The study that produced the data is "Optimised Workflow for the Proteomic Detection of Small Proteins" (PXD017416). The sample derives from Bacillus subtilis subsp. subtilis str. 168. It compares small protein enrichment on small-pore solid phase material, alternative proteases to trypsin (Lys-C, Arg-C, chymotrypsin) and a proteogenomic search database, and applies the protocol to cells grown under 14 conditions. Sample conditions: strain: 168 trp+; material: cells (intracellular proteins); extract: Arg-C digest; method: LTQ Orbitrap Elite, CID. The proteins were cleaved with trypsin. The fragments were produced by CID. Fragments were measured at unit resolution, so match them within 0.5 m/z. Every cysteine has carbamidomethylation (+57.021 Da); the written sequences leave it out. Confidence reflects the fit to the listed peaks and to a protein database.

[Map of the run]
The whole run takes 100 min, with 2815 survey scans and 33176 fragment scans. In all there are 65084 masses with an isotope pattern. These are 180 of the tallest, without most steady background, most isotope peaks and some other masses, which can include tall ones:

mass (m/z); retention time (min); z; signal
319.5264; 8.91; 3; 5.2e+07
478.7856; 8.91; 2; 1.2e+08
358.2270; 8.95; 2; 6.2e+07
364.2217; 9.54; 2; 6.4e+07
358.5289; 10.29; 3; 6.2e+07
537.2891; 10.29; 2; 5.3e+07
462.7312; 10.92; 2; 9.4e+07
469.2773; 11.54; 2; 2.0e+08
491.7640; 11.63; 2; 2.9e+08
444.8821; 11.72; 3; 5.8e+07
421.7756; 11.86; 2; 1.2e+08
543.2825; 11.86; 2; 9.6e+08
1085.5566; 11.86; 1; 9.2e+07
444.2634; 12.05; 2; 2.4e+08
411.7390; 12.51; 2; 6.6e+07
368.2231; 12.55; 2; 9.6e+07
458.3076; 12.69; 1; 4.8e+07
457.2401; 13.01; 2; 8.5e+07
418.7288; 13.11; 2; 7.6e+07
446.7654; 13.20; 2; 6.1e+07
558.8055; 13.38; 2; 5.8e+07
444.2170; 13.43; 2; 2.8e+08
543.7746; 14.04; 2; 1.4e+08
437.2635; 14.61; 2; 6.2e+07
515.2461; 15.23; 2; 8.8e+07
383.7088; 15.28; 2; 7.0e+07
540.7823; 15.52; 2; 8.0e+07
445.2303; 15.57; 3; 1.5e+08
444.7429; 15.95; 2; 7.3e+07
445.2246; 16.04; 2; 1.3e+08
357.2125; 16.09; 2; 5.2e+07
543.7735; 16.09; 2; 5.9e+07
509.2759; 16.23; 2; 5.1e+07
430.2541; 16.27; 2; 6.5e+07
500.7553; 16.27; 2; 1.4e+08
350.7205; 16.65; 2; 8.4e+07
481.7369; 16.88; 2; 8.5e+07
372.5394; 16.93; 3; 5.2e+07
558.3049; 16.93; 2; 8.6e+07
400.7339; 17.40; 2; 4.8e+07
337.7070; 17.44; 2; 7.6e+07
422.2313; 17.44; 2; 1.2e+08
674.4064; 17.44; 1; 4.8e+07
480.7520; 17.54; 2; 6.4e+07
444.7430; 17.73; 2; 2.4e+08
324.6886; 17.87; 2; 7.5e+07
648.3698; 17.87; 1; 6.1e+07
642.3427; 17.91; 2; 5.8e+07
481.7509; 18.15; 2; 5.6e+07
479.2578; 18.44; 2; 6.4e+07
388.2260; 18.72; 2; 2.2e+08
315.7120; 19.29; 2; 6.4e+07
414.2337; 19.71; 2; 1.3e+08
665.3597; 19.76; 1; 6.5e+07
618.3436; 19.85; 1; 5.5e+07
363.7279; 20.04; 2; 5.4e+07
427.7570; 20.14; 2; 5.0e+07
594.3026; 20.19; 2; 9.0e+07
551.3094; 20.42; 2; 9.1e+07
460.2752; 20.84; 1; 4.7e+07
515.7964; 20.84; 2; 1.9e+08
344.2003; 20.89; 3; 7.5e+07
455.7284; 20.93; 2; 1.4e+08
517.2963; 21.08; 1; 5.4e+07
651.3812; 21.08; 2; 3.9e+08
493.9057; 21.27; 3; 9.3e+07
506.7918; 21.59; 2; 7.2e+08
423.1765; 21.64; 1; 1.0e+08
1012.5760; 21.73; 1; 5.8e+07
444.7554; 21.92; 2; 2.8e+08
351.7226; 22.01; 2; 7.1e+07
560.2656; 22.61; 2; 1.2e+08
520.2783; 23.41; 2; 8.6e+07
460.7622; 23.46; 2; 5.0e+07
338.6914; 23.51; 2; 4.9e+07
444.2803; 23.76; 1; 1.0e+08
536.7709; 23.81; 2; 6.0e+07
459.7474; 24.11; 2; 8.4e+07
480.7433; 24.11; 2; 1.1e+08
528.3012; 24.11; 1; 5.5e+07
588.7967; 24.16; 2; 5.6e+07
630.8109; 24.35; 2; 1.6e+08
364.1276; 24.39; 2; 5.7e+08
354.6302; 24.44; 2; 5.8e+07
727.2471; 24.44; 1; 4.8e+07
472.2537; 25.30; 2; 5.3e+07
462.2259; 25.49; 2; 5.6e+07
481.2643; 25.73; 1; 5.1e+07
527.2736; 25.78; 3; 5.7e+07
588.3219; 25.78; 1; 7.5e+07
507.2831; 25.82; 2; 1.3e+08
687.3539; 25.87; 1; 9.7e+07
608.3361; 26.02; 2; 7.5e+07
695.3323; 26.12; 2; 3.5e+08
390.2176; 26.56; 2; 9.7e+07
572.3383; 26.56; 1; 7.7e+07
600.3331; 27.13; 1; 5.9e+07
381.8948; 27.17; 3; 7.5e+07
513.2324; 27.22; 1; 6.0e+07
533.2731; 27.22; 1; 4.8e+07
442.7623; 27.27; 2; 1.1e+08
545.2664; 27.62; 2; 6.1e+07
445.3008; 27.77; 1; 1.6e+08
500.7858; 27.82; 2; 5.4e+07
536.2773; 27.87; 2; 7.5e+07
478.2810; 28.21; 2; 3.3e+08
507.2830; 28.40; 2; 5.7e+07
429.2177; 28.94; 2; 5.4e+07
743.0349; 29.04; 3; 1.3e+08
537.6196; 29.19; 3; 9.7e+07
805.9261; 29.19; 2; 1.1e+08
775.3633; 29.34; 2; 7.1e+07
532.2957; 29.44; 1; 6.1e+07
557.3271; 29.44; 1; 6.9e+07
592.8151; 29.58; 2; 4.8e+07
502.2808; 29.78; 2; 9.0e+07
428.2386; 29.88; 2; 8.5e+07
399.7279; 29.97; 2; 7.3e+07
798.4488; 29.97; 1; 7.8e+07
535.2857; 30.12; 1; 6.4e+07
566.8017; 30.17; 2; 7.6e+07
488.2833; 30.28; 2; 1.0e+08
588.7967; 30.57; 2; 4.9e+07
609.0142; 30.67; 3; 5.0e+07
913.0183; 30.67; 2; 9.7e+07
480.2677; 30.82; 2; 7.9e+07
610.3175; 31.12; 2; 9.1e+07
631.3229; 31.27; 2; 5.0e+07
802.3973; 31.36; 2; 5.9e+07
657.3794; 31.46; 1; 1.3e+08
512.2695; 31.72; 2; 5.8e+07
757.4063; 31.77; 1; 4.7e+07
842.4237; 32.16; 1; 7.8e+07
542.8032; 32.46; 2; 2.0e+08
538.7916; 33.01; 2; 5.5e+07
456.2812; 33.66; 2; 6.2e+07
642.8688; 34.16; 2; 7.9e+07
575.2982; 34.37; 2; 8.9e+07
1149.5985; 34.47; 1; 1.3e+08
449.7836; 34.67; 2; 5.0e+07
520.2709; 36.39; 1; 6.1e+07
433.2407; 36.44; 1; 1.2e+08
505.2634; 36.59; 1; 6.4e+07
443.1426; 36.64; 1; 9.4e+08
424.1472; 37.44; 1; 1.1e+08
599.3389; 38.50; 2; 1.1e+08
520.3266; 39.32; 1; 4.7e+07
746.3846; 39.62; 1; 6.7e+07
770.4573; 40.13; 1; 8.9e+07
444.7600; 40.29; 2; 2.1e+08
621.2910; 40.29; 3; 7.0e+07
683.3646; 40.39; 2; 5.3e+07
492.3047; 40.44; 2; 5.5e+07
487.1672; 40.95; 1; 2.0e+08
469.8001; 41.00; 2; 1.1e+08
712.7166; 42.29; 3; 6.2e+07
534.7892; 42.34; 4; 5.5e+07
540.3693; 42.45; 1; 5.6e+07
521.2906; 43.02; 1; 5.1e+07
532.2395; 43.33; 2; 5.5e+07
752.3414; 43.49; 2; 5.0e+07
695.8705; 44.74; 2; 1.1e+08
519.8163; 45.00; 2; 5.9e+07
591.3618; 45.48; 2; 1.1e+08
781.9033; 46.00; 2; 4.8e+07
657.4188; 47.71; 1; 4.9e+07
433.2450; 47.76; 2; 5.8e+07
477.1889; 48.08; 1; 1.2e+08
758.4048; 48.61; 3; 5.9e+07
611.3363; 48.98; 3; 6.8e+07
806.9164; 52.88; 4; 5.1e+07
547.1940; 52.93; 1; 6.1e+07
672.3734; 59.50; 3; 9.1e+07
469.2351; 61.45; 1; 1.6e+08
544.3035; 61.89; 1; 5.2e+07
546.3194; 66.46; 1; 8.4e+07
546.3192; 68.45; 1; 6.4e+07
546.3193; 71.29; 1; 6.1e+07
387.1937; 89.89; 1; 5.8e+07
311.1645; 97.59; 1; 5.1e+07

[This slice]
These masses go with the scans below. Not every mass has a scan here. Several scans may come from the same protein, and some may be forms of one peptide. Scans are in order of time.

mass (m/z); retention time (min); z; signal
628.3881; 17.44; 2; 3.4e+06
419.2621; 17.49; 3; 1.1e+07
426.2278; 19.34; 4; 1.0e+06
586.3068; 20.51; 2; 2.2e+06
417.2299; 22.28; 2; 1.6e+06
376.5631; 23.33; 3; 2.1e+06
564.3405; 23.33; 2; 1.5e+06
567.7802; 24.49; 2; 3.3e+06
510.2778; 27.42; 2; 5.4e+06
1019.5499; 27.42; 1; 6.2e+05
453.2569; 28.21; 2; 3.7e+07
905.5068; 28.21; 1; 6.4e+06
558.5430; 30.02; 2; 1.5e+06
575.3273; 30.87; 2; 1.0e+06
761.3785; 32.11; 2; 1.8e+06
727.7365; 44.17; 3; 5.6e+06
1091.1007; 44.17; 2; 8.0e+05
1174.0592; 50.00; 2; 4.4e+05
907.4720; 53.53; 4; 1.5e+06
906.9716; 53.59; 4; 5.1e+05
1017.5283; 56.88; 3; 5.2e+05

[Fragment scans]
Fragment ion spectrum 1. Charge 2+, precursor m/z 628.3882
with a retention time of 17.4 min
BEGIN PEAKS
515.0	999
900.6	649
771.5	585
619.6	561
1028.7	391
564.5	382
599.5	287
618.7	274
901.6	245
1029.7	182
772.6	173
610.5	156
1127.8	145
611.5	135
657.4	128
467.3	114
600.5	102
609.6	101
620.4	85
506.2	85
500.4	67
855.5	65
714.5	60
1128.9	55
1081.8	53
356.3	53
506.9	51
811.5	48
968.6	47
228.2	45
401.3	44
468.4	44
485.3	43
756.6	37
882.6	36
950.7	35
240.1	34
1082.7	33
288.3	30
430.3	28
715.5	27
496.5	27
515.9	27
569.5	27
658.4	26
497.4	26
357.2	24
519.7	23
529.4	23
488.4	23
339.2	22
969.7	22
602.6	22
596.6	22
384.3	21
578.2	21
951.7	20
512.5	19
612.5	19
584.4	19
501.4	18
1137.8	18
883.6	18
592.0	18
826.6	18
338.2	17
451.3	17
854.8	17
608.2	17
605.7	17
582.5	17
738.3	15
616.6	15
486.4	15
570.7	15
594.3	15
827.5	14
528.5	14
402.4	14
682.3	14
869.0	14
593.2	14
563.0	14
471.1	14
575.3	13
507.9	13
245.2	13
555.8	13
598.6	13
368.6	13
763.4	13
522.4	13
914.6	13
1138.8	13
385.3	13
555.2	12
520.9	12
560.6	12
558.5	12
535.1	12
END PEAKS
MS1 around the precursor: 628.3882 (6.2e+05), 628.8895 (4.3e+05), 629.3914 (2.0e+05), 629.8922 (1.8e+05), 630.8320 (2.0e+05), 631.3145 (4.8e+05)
Annotated peaks:
b2+: 228.2
y2+: 288.3
b3-NH3+: 339.2
b3+: 356.3
y3-NH3+: 384.3
y3+: 401.3
y3+ isotope: 402.4
b4-H2O+: 467.3
y4+: 500.4
y4+ isotope: 501.4
y9++: 515.0
y10++: 564.5
y5+: 599.5
y5+ isotope: 600.5
prec-H2O++: 619.6
b6+: 657.4
b6+ isotope: 658.4
y6+: 714.5
y6+ isotope: 715.5
b7+: 756.6
y7+: 771.5
y7+ isotope: 772.6
b8+: 855.5
y8-H2O+: 882.6
y8-H2O+ isotope: 883.6
y8+: 900.6
y8+ isotope: 901.6
b9-H2O+: 950.7
b9+: 968.6
b9+ isotope: 969.7
y9+: 1028.7
y9+ isotope: 1029.7
b10+: 1081.8
b10+ isotope: 1082.7
y10+: 1127.8
y10+ isotope: 1128.9
Hits:
1. KVKEGDVVIIR (secure)
Source protein: Dihydroxy-acid dehydratase (ilvD, P51785)

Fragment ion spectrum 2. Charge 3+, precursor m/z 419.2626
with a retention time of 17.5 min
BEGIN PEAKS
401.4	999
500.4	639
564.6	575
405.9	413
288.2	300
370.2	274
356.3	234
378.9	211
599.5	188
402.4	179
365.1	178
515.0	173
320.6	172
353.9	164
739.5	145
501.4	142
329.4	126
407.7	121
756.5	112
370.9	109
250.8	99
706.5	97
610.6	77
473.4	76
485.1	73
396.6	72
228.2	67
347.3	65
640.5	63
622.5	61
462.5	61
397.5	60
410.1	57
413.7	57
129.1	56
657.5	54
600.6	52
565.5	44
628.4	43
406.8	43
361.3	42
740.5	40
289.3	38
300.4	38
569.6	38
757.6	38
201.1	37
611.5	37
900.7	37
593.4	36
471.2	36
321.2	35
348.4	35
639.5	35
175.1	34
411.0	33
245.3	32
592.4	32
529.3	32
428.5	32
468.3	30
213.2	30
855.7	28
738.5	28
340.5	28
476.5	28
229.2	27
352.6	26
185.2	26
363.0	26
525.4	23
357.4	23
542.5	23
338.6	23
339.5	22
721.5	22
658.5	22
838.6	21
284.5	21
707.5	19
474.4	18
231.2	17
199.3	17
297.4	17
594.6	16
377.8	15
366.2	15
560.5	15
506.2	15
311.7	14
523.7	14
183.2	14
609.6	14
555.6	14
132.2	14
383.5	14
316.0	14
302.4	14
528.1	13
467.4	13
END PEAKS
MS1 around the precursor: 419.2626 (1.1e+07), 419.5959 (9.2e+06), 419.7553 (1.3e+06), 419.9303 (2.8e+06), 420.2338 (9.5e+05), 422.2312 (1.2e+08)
The same neutral mass as scan 1, in a different charge state and at about the same time. The peaks in common include that scan's b7+, b8+, y2+, y3+, y4+, y5+, y9++ and y10++.
Annotated peaks:
y1+: 175.1
b2+: 228.2
y4++: 250.8
y2+: 288.2
y5++: 300.4
b6++: 329.4
b3+: 356.3
b3+ isotope: 357.4
b7++: 378.9
y3+: 401.4
y3+ isotope: 402.4
b4-NH3+: 468.3
y4+: 500.4
y4+ isotope: 501.4
y9++: 515.0
y10++: 564.6
y5+: 599.5
y5+ isotope: 600.6
b6+: 657.5
b6+ isotope: 658.5
b7-H2O+: 738.5
b7+: 756.5
b7+ isotope: 757.6
b8+: 855.7
Hits:
1. KVKEGDVVIIR (secure)
Source protein: Dihydroxy-acid dehydratase (ilvD, P51785)

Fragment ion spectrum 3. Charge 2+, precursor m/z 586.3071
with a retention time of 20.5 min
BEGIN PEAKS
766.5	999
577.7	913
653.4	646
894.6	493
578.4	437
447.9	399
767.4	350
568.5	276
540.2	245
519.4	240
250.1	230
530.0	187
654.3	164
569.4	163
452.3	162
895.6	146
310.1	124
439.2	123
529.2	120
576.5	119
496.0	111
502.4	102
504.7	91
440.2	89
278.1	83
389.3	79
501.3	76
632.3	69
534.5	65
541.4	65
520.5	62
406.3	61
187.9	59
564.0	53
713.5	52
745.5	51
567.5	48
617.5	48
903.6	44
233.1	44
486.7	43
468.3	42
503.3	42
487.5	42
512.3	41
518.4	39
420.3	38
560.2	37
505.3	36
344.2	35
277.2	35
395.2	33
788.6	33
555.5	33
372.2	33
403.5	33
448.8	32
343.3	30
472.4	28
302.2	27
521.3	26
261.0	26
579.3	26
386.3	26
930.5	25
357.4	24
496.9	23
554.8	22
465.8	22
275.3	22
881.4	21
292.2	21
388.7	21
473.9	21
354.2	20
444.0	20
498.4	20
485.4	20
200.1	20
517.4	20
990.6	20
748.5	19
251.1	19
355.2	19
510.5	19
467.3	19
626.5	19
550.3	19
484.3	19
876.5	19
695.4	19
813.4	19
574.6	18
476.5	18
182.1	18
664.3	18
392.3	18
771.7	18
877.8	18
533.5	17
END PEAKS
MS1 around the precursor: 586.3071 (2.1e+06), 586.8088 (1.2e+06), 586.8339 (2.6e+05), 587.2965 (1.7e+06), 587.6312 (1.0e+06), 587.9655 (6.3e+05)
Annotated peaks:
y1+: 182.1
a2+: 250.1
b2-NH3+: 261.0
b2+: 278.1
b3-NH3+: 389.3
b3+: 406.3
y7++: 447.9
b7++: 452.3
b8++: 496.0
b4-H2O+: 501.3
b4-NH3+: 502.4
b4-NH3+ isotope: 503.3
b4+: 519.4
b4+ isotope: 520.5
y8++: 529.2
y4+: 540.2
y4+ isotope: 541.4
prec-H2O++: 577.7
y5+: 653.4
y5+ isotope: 654.3
y6+: 766.5
y6+ isotope: 767.4
b6+: 788.6
y7+: 894.6
y7+ isotope: 895.6
b7+: 903.6
b8+: 990.6
Hits:
1. NYKIIRDSY (secure)
Source protein: Uncharacterized protein YkvS (ykvS, O31684)

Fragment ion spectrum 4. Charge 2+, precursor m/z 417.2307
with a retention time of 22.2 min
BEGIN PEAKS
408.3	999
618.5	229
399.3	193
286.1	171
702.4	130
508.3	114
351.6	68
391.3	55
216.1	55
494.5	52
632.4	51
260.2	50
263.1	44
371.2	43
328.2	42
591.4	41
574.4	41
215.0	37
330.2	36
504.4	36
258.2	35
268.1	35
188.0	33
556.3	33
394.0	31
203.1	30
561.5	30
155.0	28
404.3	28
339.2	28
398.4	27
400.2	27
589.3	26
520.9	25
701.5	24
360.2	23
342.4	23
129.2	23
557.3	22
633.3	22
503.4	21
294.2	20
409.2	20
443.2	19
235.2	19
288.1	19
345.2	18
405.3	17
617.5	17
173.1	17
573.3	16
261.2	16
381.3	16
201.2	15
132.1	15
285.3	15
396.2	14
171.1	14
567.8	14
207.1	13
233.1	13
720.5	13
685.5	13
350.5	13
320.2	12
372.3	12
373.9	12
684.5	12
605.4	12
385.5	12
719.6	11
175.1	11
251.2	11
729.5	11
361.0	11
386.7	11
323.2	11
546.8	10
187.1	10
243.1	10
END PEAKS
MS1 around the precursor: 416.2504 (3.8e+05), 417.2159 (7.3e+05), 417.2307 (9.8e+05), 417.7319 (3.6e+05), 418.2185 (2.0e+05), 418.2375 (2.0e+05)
Annotated peaks:
b2+: 216.1
y2+: 260.2
b4+: 330.2
y3+: 391.3
prec-H2O++: 408.3
y4+: 504.4
b6-H2O+: 556.3
y5+: 561.5
b6+: 574.4
y6+: 618.5
y7-H2O+: 701.5
b7+: 702.4
Hits:
1. NTGGIMKI (secure)
Source protein: Dihydroxy-acid dehydratase (ilvD, P51785)

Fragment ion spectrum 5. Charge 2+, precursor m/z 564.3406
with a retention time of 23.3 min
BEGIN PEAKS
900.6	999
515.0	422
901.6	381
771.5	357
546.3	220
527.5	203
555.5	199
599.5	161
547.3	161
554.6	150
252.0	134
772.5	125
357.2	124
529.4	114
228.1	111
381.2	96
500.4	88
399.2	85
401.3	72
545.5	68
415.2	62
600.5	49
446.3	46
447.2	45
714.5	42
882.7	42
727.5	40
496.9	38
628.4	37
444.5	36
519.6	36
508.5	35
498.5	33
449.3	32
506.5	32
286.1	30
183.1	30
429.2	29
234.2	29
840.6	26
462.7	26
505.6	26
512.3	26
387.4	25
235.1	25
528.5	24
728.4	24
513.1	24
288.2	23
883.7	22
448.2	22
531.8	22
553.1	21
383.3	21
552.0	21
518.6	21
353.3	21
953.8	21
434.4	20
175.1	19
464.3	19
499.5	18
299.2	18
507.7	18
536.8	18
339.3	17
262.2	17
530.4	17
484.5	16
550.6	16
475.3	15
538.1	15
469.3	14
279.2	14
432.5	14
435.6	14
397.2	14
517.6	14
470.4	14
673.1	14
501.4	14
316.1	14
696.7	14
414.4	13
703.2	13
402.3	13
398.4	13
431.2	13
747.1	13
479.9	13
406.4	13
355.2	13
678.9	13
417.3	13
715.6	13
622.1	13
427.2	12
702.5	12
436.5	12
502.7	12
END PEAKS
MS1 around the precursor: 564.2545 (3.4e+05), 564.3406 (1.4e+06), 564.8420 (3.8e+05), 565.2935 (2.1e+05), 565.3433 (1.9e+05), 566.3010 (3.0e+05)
Relative to scan 1, the neutral mass is about 128.10 Da lighter. Shared peaks include scan 1's y2+, y3+, y4+, y5+, y6+, y7+, y8+ and y9++. Moved by the same mass: that scan's b3+ to 228.1 (b2+ here), b6+ to 529.4 (b5+ here), b7+ to 628.4 (b6+ here), b8+ to 727.5 (b7+ here), b9+ to 840.6 (b8+ here).
Annotated peaks:
b2+: 228.1
y2+: 288.2
b3+: 357.2
y3-H2O+: 383.3
y3+: 401.3
y3+ isotope: 402.3
y4+: 500.4
y4+ isotope: 501.4
b5-NH3+: 512.3
y9++: 515.0
b5+: 529.4
b5+ isotope: 530.4
prec-H2O++: 555.5
y5+: 599.5
b6+: 628.4
y6+: 714.5
y6+ isotope: 715.6
b7+: 727.5
b7+ isotope: 728.4
y7+: 771.5
y7+ isotope: 772.5
b8+: 840.6
y8+: 900.6
y8+ isotope: 901.6
Hits:
1. VKEGDVVIIR (secure)
Source protein: Dihydroxy-acid dehydratase (ilvD, P51785)

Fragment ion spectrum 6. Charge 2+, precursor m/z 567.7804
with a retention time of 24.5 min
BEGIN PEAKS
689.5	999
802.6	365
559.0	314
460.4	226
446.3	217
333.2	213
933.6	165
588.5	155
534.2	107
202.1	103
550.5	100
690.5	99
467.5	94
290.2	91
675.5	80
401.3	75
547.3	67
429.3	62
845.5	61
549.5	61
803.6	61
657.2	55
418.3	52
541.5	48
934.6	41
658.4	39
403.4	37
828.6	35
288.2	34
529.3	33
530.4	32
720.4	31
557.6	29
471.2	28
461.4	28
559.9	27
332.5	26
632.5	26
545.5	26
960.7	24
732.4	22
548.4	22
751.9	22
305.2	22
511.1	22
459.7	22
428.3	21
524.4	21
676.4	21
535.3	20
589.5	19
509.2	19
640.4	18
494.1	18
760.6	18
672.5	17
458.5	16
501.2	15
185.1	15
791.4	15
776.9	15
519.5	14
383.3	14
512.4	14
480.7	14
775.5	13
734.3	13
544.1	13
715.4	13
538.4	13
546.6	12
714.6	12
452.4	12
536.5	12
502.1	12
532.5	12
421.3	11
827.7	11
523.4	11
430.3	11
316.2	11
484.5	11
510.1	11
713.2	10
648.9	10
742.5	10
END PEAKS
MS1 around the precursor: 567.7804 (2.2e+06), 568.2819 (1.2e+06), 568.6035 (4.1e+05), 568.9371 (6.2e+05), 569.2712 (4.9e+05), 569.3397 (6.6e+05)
Annotated peaks:
b2+: 202.1
y2+: 290.2
a3+: 305.2
b3+: 333.2
y3+: 403.4
a4+: 418.3
b4-H2O+: 428.3
b4-NH3+: 429.3
b4-NH3+ isotope: 430.3
b4+: 446.3
y4+: 460.4
y4+ isotope: 461.4
y8++: 467.5
y9++: 524.4
b5-H2O+: 529.3
b5+: 547.3
b5+ isotope: 548.4
prec-H2O++: 559.0
y5+: 588.5
y5+ isotope: 589.5
b6+: 675.5
b6+ isotope: 676.4
y6+: 689.5
y6+ isotope: 690.5
b7+: 732.4
y7+: 802.6
y7+ isotope: 803.6
b8+: 845.5
y8+: 933.6
y8+ isotope: 934.6
b9+: 960.7
Hits:
1. SNMITQGIDR (secure)
Source protein: Dihydroxy-acid dehydratase (ilvD, P51785)

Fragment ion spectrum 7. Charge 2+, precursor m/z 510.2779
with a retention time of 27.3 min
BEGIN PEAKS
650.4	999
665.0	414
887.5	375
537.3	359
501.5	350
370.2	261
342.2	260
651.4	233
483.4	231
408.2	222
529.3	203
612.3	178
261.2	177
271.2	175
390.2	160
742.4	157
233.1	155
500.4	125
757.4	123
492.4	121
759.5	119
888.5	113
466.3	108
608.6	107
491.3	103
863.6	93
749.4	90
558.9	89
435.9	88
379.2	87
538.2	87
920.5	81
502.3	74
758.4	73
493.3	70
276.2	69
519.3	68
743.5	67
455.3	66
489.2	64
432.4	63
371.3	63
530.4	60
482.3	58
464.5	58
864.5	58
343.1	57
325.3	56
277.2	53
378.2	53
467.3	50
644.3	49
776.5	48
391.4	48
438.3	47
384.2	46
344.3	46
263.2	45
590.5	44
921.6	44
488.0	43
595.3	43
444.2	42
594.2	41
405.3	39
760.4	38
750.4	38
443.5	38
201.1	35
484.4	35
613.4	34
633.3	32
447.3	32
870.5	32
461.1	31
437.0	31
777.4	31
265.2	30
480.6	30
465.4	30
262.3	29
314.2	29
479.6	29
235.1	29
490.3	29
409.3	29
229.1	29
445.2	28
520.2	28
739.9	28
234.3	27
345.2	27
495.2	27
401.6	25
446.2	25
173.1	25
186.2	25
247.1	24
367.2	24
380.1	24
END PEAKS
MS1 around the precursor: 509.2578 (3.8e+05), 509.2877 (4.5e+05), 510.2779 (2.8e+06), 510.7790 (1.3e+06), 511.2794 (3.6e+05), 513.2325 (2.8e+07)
Annotated peaks:
y2+: 261.2
b3+: 271.2
b4+: 370.2
b4+ isotope: 371.3
y3-H2O+: 390.2
y3-H2O+ isotope: 391.4
y3+: 408.2
y3+ isotope: 409.3
b5-NH3+: 466.3
b5+: 483.4
b5+ isotope: 484.4
prec-H2O++: 501.5
y4-H2O+: 519.3
y4+: 537.3
y4+ isotope: 538.2
b6-NH3+: 595.3
b6+: 612.3
b6+ isotope: 613.4
y5-NH3+: 633.3
y5+: 650.4
y5+ isotope: 651.4
b7-NH3+: 742.4
b7-NH3+ isotope: 743.5
y6+: 749.4
y6+ isotope: 750.4
b7+: 759.5
b7+ isotope: 760.4
y7+: 863.6
y7+ isotope: 864.5
b8-NH3+: 870.5
b8+: 887.5
b8+ isotope: 888.5
y8+: 920.5
y8+ isotope: 921.6
Hits:
1. VGNVIEFKN (secure)
Source protein: Uncharacterized protein YkvS (ykvS, O31684)

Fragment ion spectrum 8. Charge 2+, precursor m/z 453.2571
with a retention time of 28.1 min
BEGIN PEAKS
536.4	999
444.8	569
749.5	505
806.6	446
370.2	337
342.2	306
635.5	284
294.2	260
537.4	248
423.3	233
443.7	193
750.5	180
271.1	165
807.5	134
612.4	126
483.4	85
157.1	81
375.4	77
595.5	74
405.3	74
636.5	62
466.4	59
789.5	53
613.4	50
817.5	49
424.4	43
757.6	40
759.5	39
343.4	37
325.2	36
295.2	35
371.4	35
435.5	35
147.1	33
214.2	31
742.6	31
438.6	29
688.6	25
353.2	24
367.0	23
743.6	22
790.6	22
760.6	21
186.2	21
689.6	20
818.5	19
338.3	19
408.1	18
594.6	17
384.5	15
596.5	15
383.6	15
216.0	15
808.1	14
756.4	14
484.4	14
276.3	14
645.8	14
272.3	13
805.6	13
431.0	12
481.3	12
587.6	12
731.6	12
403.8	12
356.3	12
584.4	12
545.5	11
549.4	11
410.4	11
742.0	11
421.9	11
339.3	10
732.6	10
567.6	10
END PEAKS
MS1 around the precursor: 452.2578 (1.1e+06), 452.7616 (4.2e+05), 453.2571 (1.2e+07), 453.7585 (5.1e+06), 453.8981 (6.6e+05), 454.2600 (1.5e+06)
Compared with scan 7, the neutral mass is about 114.04 Da lighter. The peaks in common include that scan's b3+, b4+, b5+, b6+ and b7+. Shifted by that mass: scan 7's y2+ to 147.1 (y1+ here), y3+ to 294.2 (y2+ here), y4+ to 423.3 (y3+ here), y5+ to 536.4 (y4+ here), y6+ to 635.5 (y5+ here).
Annotated peaks:
y1+: 147.1
b2+: 157.1
b3+: 271.1
y2+: 294.2
b4-NH3+: 353.2
b4+: 370.2
b4+ isotope: 371.4
y6++: 375.4
y3-H2O+: 405.3
y3+: 423.3
y3+ isotope: 424.4
b5-NH3+: 466.4
b5+: 483.4
b5+ isotope: 484.4
y4+: 536.4
y4+ isotope: 537.4
b6-NH3+: 595.5
b6-NH3+ isotope: 596.5
b6+: 612.4
b6+ isotope: 613.4
y5+: 635.5
y5+ isotope: 636.5
y6+: 749.5
y6+ isotope: 750.5
b7+: 759.5
b7+ isotope: 760.6
y7-NH3+: 789.5
y7-NH3+ isotope: 790.6
y7+: 806.6
y7+ isotope: 807.5
Hits:
1. VGNVIEFK (secure)
Source protein: Uncharacterized protein YkvS (ykvS, O31684)

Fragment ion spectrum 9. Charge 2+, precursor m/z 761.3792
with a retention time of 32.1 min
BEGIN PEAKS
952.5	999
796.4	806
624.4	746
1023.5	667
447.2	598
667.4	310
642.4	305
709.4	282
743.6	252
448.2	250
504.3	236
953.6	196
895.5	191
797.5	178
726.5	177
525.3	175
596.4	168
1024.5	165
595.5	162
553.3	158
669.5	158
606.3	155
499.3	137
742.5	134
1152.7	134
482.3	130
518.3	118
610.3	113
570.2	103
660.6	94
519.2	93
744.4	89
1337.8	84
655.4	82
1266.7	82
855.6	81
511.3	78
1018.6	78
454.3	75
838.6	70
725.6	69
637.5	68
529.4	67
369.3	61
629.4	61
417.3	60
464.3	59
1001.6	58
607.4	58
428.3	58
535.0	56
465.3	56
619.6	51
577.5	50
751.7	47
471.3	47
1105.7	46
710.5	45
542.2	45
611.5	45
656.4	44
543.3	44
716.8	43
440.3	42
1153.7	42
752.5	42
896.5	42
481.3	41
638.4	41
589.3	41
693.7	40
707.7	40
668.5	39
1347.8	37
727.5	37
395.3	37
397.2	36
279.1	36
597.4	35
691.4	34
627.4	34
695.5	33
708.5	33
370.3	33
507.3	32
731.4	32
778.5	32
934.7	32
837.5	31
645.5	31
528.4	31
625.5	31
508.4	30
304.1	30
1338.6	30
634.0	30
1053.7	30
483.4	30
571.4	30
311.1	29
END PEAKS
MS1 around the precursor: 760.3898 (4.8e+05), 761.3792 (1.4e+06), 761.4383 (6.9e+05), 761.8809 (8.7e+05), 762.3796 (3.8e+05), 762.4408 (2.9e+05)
Annotated peaks:
y2+: 304.1
b4+: 370.3
y3+: 417.3
a5+: 471.3
b5-H2O+: 481.3
b5-NH3+: 482.3
b5-NH3+ isotope: 483.4
b5+: 499.3
y4+: 504.3
b6-NH3+: 553.3
b7-NH3+: 610.3
b7-NH3+ isotope: 611.5
b7+: 627.4
y12-H2O++: 660.6
y5+: 667.4
y5+ isotope: 668.5
y12++: 669.5
b8-NH3+: 709.4
b8-NH3+ isotope: 710.5
b8+: 726.5
b8+ isotope: 727.5
y6-H2O+: 778.5
y6+: 796.4
y6+ isotope: 797.5
b9-H2O+: 837.5
y7+: 895.5
y7+ isotope: 896.5
y8+: 952.5
y8+ isotope: 953.6
b10-NH3+: 1001.6
b10+: 1018.6
y9+: 1023.5
y9+ isotope: 1024.5
y10+: 1152.7
y10+ isotope: 1153.7
y11+: 1266.7
y12+: 1337.8
b13+: 1347.8
Hits:
1. ALANEAGVEYSLER (secure)
Source protein: Dihydroxy-acid dehydratase (ilvD, P51785)

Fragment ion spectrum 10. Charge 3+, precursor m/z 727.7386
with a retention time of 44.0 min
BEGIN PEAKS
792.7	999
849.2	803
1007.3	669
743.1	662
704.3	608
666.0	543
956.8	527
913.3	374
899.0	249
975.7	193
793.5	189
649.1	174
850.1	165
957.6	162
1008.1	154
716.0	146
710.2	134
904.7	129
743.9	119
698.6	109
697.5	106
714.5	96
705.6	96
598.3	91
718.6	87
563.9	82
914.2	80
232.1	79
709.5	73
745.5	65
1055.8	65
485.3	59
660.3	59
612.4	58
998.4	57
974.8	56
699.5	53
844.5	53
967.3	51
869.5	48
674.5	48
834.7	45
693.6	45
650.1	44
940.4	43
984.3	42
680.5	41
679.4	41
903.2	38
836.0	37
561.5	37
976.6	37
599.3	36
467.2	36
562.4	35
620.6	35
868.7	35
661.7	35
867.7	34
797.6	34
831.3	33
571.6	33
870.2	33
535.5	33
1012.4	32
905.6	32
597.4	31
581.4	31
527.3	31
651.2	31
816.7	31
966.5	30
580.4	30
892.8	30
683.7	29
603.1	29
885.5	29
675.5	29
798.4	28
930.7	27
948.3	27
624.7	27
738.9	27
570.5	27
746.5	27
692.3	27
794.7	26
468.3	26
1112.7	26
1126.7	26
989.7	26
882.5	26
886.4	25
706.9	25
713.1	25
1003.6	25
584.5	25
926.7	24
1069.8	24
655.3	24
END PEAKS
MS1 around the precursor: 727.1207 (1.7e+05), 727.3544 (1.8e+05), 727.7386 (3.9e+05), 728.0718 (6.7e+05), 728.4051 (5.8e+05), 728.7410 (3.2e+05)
Annotated peaks:
y2+: 232.1
b5+: 485.3
y11++: 563.9
b6+: 598.3
b6+ isotope: 599.3
y13++: 649.1
y6+: 674.5
b7+: 697.5
y21+++: 704.3
y14++: 714.5
y15++: 743.1
y16++: 792.7
y8+: 844.5
y17++: 849.2
b9+: 885.5
y18++: 913.3
y19++: 956.8
b20++: 975.7
y20++: 1007.3
y10+: 1069.8
y11+: 1126.7
Hits:
1. APTSQIVGMGLGPKVALITDGR (secure)
Source protein: Dihydroxy-acid dehydratase (ilvD, P51785)

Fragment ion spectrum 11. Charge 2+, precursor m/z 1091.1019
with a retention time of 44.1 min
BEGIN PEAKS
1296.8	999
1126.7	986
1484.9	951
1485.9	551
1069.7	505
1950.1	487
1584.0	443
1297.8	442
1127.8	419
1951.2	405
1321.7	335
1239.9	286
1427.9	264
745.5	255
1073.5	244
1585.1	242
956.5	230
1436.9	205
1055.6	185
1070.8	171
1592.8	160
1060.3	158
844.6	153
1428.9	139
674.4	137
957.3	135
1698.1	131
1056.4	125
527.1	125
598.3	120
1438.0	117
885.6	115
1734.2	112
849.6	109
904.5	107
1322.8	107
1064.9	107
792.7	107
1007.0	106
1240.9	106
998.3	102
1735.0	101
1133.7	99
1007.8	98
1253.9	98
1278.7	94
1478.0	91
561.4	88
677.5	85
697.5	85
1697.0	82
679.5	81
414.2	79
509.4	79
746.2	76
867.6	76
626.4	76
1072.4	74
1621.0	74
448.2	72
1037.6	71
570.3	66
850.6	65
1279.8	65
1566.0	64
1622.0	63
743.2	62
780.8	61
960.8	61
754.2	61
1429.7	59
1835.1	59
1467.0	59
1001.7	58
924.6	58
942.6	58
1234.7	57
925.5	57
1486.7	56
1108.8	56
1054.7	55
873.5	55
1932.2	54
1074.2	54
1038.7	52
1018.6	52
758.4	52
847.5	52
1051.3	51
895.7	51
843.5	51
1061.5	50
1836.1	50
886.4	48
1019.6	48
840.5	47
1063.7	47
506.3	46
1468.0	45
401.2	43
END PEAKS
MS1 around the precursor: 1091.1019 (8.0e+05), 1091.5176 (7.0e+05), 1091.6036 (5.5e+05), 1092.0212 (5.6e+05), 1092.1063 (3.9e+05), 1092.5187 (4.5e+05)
Same neutral mass as scan 10, in a different charge state and at about the same time. Shared peaks include scan 10's b7+, b9+, y6+, y8+, y10+, y11+, y16++ and y19++.
Annotated peaks:
y4+: 448.2
y5+: 561.4
a6+: 570.3
b6+: 598.3
y6+: 674.4
b7-H2O+: 679.5
b7+: 697.5
y7+: 745.5
y16++: 792.7
y8+: 844.6
b9+: 885.6
b10-H2O+: 924.6
b10+: 942.6
y19++: 956.5
y20-H2O++: 998.3
b11-H2O+: 1037.6
b11+: 1055.6
b11+ isotope: 1056.4
y10+: 1069.7
y10+ isotope: 1070.8
y11-H2O+: 1108.8
y11+: 1126.7
y11+ isotope: 1127.8
y12+: 1239.9
y12+ isotope: 1240.9
y13+: 1296.8
y13+ isotope: 1297.8
y14+: 1427.9
y14+ isotope: 1428.9
b15+: 1436.9
b15+ isotope: 1438.0
y15-H2O+: 1467.0
y15-H2O+ isotope: 1468.0
y15+: 1484.9
y15+ isotope: 1485.9
y16-H2O+: 1566.0
y16+: 1584.0
y16+ isotope: 1585.1
b17+: 1621.0
b17+ isotope: 1622.0
y17+: 1697.0
b18+: 1734.2
b18+ isotope: 1735.0
b19+: 1835.1
b19+ isotope: 1836.1
b20-H2O+: 1932.2
b20+: 1950.1
b20+ isotope: 1951.2
Hits:
1. APTSQIVGMGLGPKVALITDGR (secure)
Source protein: Dihydroxy-acid dehydratase (ilvD, P51785)

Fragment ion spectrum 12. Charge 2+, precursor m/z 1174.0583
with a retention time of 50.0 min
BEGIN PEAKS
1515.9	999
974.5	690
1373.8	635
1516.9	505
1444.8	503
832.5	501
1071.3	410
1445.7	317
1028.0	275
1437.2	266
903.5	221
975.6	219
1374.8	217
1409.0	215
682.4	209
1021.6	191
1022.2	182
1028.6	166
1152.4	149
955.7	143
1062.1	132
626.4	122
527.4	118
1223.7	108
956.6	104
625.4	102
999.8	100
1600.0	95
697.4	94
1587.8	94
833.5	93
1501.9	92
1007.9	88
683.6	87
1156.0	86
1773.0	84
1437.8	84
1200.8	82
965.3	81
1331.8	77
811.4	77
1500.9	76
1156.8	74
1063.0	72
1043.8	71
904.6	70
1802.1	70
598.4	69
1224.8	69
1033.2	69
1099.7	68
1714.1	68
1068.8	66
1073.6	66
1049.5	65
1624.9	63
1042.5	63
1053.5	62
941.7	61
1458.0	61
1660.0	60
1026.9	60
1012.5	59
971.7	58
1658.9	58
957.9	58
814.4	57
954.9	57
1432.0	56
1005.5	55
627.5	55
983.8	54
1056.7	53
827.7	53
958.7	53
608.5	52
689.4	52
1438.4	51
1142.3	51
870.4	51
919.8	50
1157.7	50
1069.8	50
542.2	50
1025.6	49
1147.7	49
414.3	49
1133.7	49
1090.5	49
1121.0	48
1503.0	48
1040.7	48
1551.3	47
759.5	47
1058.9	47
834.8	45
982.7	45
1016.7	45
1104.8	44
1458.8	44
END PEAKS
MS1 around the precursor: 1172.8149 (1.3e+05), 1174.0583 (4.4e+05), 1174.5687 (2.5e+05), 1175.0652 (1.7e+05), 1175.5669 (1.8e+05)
Annotated peaks:
b7+: 689.4
y8-H2O+: 814.4
y8+: 832.5
y8+ isotope: 833.5
y9+: 903.5
y9+ isotope: 904.6
b19++: 965.3
b10+: 974.5
b10+ isotope: 975.6
y20++: 999.8
y10+: 1016.7
b20++: 1021.6
y21++: 1028.0
b11-H2O+: 1053.5
b21++: 1071.3
y11+: 1147.7
b13+: 1331.8
y13+: 1373.8
y13+ isotope: 1374.8
b14+: 1444.8
b14+ isotope: 1445.7
b15+: 1515.9
b15+ isotope: 1516.9
y16+: 1658.9
y16+ isotope: 1660.0
y18+: 1773.0
Hits:
1. YEGPKGGPGMPEMLAPTSQIVGM (secure)
Source protein: Dihydroxy-acid dehydratase (ilvD, P51785)

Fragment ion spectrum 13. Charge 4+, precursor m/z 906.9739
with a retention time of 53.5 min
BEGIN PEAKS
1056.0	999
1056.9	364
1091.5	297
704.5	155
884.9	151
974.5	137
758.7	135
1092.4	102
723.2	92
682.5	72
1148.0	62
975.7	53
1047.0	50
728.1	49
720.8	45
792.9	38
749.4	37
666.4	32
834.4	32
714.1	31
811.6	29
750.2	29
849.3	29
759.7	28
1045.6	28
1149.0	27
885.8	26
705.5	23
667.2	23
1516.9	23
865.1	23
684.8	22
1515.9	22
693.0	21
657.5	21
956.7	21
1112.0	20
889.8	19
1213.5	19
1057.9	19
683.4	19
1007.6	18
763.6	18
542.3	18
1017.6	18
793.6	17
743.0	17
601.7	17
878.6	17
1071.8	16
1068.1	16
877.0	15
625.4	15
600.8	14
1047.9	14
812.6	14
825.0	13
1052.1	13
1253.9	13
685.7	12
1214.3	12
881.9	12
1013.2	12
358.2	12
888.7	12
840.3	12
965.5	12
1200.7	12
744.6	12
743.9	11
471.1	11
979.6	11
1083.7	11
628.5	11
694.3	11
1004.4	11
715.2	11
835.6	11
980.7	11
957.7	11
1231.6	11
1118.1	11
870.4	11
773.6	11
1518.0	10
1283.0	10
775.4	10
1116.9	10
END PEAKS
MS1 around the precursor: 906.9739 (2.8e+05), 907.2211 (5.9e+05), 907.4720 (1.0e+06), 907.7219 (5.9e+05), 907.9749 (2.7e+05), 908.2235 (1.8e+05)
Annotated peaks:
y21+++: 704.5
b14++: 723.2
b15++: 758.7
y26+++: 884.9
b10+: 974.5
b10+ isotope: 975.7
y21++: 1056.0
y22++: 1091.5
y23++: 1148.0
b15+: 1515.9
y31-H2O++: 1516.9
Hits:
1. YEGPKGGPGMPEMLAPTSQIVGMGLGPKVALITDGR (probable)
Source protein: Dihydroxy-acid dehydratase (ilvD, P51785)

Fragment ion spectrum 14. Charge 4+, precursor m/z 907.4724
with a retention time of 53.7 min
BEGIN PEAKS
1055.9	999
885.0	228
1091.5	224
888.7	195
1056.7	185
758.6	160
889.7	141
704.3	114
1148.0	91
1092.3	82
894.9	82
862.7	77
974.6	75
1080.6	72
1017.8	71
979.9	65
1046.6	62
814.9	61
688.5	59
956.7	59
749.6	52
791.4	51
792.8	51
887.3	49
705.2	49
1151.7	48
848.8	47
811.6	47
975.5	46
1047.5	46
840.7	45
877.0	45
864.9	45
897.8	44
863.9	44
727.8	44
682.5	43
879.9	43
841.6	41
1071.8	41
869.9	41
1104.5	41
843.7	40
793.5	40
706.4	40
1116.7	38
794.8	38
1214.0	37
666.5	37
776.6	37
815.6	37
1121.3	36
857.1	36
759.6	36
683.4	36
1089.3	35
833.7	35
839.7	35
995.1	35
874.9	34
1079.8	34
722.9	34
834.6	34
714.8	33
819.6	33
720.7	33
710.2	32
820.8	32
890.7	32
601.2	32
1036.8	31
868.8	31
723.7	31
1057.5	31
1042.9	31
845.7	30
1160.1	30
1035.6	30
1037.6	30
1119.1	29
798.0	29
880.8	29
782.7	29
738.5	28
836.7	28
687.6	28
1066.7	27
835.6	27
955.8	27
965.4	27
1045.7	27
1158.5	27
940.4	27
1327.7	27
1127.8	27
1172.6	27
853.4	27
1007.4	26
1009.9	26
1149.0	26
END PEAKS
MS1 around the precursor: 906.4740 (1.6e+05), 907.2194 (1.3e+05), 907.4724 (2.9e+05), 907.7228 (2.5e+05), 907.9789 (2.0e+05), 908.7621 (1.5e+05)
Annotated peaks:
y21+++: 704.3
b15++: 758.6
y26+++: 885.0
y21++: 1055.9
y22++: 1091.5
y23++: 1148.0
Hits:
1. YEGPKGGPGMPEMLAPTSQIVGMGLGPKVALITDGR isolated at M+2 (uncertain)
2. YEGPKGGPGMPEMLAPTSQ[+0.9840]IVGMGLGPKVALITDGR isolated at M+1 (outside chance)
Source protein: Dihydroxy-acid dehydratase (ilvD, P51785), if the peptide is right

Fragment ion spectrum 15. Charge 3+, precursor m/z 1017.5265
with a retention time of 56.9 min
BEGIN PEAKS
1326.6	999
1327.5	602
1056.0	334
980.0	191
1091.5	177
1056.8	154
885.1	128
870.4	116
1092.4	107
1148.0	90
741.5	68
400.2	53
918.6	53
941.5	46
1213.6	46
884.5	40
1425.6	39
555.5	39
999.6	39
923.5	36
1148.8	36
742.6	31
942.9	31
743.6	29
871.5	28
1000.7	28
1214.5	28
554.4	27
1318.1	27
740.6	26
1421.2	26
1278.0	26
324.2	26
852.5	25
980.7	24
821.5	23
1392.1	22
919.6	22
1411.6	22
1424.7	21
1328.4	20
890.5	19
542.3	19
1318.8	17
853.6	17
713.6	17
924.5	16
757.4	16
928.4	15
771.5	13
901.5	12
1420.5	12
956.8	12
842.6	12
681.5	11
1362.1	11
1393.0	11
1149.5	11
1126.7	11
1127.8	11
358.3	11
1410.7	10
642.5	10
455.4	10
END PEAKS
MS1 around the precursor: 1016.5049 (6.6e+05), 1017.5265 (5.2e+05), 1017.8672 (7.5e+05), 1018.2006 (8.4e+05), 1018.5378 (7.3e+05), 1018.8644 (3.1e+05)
Compared with scan 13, the neutral mass is about 574.31 Da lighter. Shared peaks include that scan's y21++, y22++ and y23++. Moved by the same mass: that scan's b10+ to 400.2 (b5+ here), b15+ to 941.5 (b10+ here).
Annotated peaks:
b5+: 400.2
b9+: 870.4
b9+ isotope: 871.5
b10-H2O+: 923.5
b10-H2O+ isotope: 924.5
b10+: 941.5
y29+++: 980.0
y21++: 1056.0
y22++: 1091.5
y23++: 1148.0
y25++: 1278.0
y26++: 1326.6
y27++: 1392.1
Hits:
1. GGPGMPEMLAPTSQIVGMGLGPKVALITDGR (probable)
Source protein: Dihydroxy-acid dehydratase (ilvD, P51785)

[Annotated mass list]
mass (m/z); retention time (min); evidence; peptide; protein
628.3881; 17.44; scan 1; KVKEGDVVIIR; ilvD
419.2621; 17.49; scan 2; KVKEGDVVIIR; ilvD
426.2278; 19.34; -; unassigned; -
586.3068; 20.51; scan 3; NYKIIRDSY; ykvS
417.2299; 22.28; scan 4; NTGGIMKI; ilvD
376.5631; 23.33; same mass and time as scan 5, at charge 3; VKEGDVVIIR; ilvD
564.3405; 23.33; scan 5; VKEGDVVIIR; ilvD
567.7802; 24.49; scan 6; SNMITQGIDR; ilvD
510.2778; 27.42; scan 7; VGNVIEFKN; ykvS
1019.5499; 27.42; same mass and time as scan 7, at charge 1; VGNVIEFKN; ykvS
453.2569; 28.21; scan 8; VGNVIEFK; ykvS
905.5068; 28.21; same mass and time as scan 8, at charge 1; VGNVIEFK; ykvS
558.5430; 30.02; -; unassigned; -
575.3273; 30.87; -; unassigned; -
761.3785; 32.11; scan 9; ALANEAGVEYSLER; ilvD
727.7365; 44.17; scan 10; APTSQIVGMGLGPKVALITDGR; ilvD
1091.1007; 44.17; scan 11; APTSQIVGMGLGPKVALITDGR; ilvD
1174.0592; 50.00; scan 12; YEGPKGGPGMPEMLAPTSQIVGM; ilvD
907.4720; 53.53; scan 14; YEGPKGGPGMPEMLAPTSQIVGMGLGPKVALITDGR isolated at M+2 (uncertain); ilvD, if the peptide is right
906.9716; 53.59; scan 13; YEGPKGGPGMPEMLAPTSQIVGMGLGPKVALITDGR; ilvD
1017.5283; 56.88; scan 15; GGPGMPEMLAPTSQIVGMGLGPKVALITDGR; ilvD

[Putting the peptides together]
- Scans 1, 2, 4, 5, 6, 9, 10, 11, 12, 13 and 15: 9 peptides of Dihydroxy-acid dehydratase (ilvD, P51785). These scans cover residues 6-15, 280-293, 425-471 and 551-558 of its 558 residues. Scan 14 may belong here too.
- Scans 3, 7 and 8: 3 peptides of Uncharacterized protein YkvS (ykvS, O31684). These scans cover residues 6-14 and 53-61 of its 61 residues.